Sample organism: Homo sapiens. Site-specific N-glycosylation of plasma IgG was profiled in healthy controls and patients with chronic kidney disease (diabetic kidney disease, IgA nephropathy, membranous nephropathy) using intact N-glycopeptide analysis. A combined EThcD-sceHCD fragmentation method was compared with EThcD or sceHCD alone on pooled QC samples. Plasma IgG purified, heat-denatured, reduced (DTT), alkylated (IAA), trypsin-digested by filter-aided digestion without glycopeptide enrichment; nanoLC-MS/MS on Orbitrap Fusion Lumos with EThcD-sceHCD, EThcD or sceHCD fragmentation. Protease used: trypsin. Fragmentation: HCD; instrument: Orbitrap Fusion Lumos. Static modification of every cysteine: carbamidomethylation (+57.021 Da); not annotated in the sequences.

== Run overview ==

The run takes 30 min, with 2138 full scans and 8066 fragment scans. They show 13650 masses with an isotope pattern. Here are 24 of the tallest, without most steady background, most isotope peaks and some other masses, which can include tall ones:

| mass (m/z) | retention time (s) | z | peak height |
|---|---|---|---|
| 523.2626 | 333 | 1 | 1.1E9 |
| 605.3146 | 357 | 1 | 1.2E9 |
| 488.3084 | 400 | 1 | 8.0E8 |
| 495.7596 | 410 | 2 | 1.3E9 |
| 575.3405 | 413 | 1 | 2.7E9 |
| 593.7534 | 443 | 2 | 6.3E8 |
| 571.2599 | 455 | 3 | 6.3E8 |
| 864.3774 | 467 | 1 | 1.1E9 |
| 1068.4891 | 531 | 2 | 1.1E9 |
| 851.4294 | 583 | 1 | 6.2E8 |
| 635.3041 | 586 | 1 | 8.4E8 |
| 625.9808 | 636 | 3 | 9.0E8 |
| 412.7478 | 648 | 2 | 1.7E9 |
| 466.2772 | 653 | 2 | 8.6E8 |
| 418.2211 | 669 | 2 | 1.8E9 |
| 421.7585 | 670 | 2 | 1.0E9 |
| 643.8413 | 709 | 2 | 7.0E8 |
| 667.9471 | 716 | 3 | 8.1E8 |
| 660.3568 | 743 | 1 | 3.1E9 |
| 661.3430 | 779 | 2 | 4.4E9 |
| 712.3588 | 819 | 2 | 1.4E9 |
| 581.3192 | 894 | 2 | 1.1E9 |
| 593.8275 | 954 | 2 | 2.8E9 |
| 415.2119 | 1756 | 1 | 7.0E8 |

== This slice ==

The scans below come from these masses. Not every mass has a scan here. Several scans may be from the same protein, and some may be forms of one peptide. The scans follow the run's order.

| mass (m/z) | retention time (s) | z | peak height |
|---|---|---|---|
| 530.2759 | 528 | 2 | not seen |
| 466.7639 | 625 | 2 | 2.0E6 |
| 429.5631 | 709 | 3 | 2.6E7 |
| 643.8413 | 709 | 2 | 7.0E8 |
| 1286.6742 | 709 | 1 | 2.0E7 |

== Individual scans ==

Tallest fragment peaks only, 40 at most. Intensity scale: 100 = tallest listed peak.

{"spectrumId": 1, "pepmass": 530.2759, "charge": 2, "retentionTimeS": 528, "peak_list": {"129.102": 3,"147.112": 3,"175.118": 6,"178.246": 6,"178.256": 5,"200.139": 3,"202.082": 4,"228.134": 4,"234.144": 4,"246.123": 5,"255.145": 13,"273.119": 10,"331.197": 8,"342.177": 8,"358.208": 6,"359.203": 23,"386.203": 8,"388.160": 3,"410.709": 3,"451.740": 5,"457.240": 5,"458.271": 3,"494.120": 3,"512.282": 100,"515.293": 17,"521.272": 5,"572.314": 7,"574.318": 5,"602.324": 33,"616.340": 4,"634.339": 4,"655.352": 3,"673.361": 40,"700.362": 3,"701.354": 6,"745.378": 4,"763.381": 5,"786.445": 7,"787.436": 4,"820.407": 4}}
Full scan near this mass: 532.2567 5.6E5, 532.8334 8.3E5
Fragment ions:
y1	175.118
b2	202.082
y3-NH3	342.177
y3	359.203
y4	458.271
y5	515.293
precursor-H2O²⁺	521.272
y6	616.340
y7	745.378
Best match: SNLETGVPSR
Est. probability: 99%

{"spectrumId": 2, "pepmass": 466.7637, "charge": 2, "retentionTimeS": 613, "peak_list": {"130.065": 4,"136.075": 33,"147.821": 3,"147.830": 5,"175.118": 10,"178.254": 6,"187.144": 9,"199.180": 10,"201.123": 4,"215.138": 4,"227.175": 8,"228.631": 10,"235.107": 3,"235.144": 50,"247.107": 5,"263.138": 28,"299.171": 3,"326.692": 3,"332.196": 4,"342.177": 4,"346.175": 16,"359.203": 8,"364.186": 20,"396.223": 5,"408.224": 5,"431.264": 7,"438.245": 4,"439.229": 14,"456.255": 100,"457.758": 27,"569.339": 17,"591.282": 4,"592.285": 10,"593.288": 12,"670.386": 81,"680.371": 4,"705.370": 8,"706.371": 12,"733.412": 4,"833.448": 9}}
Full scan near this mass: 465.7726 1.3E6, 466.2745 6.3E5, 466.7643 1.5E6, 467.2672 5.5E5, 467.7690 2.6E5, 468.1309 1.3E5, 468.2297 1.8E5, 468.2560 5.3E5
Fragment ions:
immonium Y	136.075
y1	175.118
int(TL-CO)	187.144
int(TL)	215.138
y4²⁺	228.631
a2	235.144
b2	263.138
y6-H2O²⁺	326.692
y3-NH3	342.177
b3-H2O	346.175
y3	359.203
b3	364.186
y7-H2O²⁺	408.224
y4-H2O	438.245
y4-NH3	439.229
y4	456.255
precursor-H2O²⁺	457.758
y5	569.339
y6	670.386
y7	833.448
Best match: VYTLPPSR
Est. probability: 99%

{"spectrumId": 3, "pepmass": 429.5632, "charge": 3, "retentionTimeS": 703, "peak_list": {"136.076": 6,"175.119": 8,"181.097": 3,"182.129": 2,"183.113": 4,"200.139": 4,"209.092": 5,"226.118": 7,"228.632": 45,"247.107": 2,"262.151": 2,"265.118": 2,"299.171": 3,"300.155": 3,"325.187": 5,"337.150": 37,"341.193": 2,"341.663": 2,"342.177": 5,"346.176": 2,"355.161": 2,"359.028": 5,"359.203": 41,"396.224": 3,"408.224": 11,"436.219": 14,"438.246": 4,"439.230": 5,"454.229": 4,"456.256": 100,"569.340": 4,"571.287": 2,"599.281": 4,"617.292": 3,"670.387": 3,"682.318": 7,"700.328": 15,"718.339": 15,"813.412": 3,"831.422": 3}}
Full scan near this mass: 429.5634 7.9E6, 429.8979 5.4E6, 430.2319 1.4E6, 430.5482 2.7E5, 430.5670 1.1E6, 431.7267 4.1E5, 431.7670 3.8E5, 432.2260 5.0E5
Against scan 2, this peptide measures about 354.15 Da heavier. Shared peaks include that scan's y1, y3, y4, y4²⁺, y5 and y6. Moved by the same mass: scan 2's b2 to 617.292 (b5 here), b3 to 718.339 (b6 here).
Fragment ions:
immonium Y	136.076
y1	175.119
b2-H2O	209.092
int(PQ)	226.118
y4²⁺	228.632
int(YT-H2O)	247.107
y2	262.151
int(YT)	265.118
int(PQV)	325.187
b3-H2O	337.150
y3-H2O	341.193
y3-NH3	342.177
b3	355.161
y3	359.203
y7-H2O²⁺	408.224
b4-H2O	436.219
y4-H2O	438.246
y4-NH3	439.230
b4	454.229
y4	456.256
y5	569.340
b5-H2O	599.281
b5	617.292
y6	670.387
b6-H2O	700.328
b6	718.339
b7-H2O	813.412
b7	831.422
Best match: EPQVYTLPPSR
Est. probability: 99%

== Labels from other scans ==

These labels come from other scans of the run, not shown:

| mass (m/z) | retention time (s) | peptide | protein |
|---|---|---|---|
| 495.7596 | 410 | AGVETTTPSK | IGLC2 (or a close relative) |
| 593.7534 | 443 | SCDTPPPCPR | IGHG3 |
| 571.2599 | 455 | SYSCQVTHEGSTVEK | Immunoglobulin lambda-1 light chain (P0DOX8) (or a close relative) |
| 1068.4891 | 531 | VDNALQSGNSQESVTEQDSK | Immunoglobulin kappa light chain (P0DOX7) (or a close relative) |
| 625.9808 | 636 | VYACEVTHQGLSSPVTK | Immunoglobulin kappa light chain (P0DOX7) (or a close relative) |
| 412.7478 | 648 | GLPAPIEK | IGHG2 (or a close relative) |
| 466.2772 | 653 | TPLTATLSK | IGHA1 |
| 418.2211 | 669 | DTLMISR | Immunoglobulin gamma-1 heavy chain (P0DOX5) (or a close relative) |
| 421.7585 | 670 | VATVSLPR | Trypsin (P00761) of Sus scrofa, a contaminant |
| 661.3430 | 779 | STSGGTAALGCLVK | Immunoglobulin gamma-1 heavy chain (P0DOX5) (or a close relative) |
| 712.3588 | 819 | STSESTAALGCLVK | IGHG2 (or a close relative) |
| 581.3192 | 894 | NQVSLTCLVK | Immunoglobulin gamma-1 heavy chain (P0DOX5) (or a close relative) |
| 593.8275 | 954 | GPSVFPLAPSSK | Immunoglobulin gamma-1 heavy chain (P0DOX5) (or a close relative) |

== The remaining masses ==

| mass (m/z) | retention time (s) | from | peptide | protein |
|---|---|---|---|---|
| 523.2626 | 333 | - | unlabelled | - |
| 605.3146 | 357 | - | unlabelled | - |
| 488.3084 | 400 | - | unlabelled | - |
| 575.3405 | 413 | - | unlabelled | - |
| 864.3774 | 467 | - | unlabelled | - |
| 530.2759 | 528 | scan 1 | SNLETGVPSR | IGKV1-33 |
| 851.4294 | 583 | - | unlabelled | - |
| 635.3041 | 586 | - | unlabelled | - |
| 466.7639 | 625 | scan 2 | VYTLPPSR | Immunoglobulin gamma-1 heavy chain (P0DOX5) (or a close relative) |
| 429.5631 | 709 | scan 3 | EPQVYTLPPSR | Immunoglobulin gamma-1 heavy chain (P0DOX5) (or a close relative) |
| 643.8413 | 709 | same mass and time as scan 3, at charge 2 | EPQVYTLPPSR | Immunoglobulin gamma-1 heavy chain (P0DOX5) (or a close relative) |
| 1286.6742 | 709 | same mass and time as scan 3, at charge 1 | EPQVYTLPPSR | Immunoglobulin gamma-1 heavy chain (P0DOX5) (or a close relative) |
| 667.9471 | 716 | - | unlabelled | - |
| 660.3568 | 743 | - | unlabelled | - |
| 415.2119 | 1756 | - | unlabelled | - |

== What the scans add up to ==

- Scans 2 and 3: 2 peptides of Immunoglobulin gamma-1 heavy chain (P0DOX5). These scans cover residues 347-357 of its 449 residues. Each could also come from a close relative.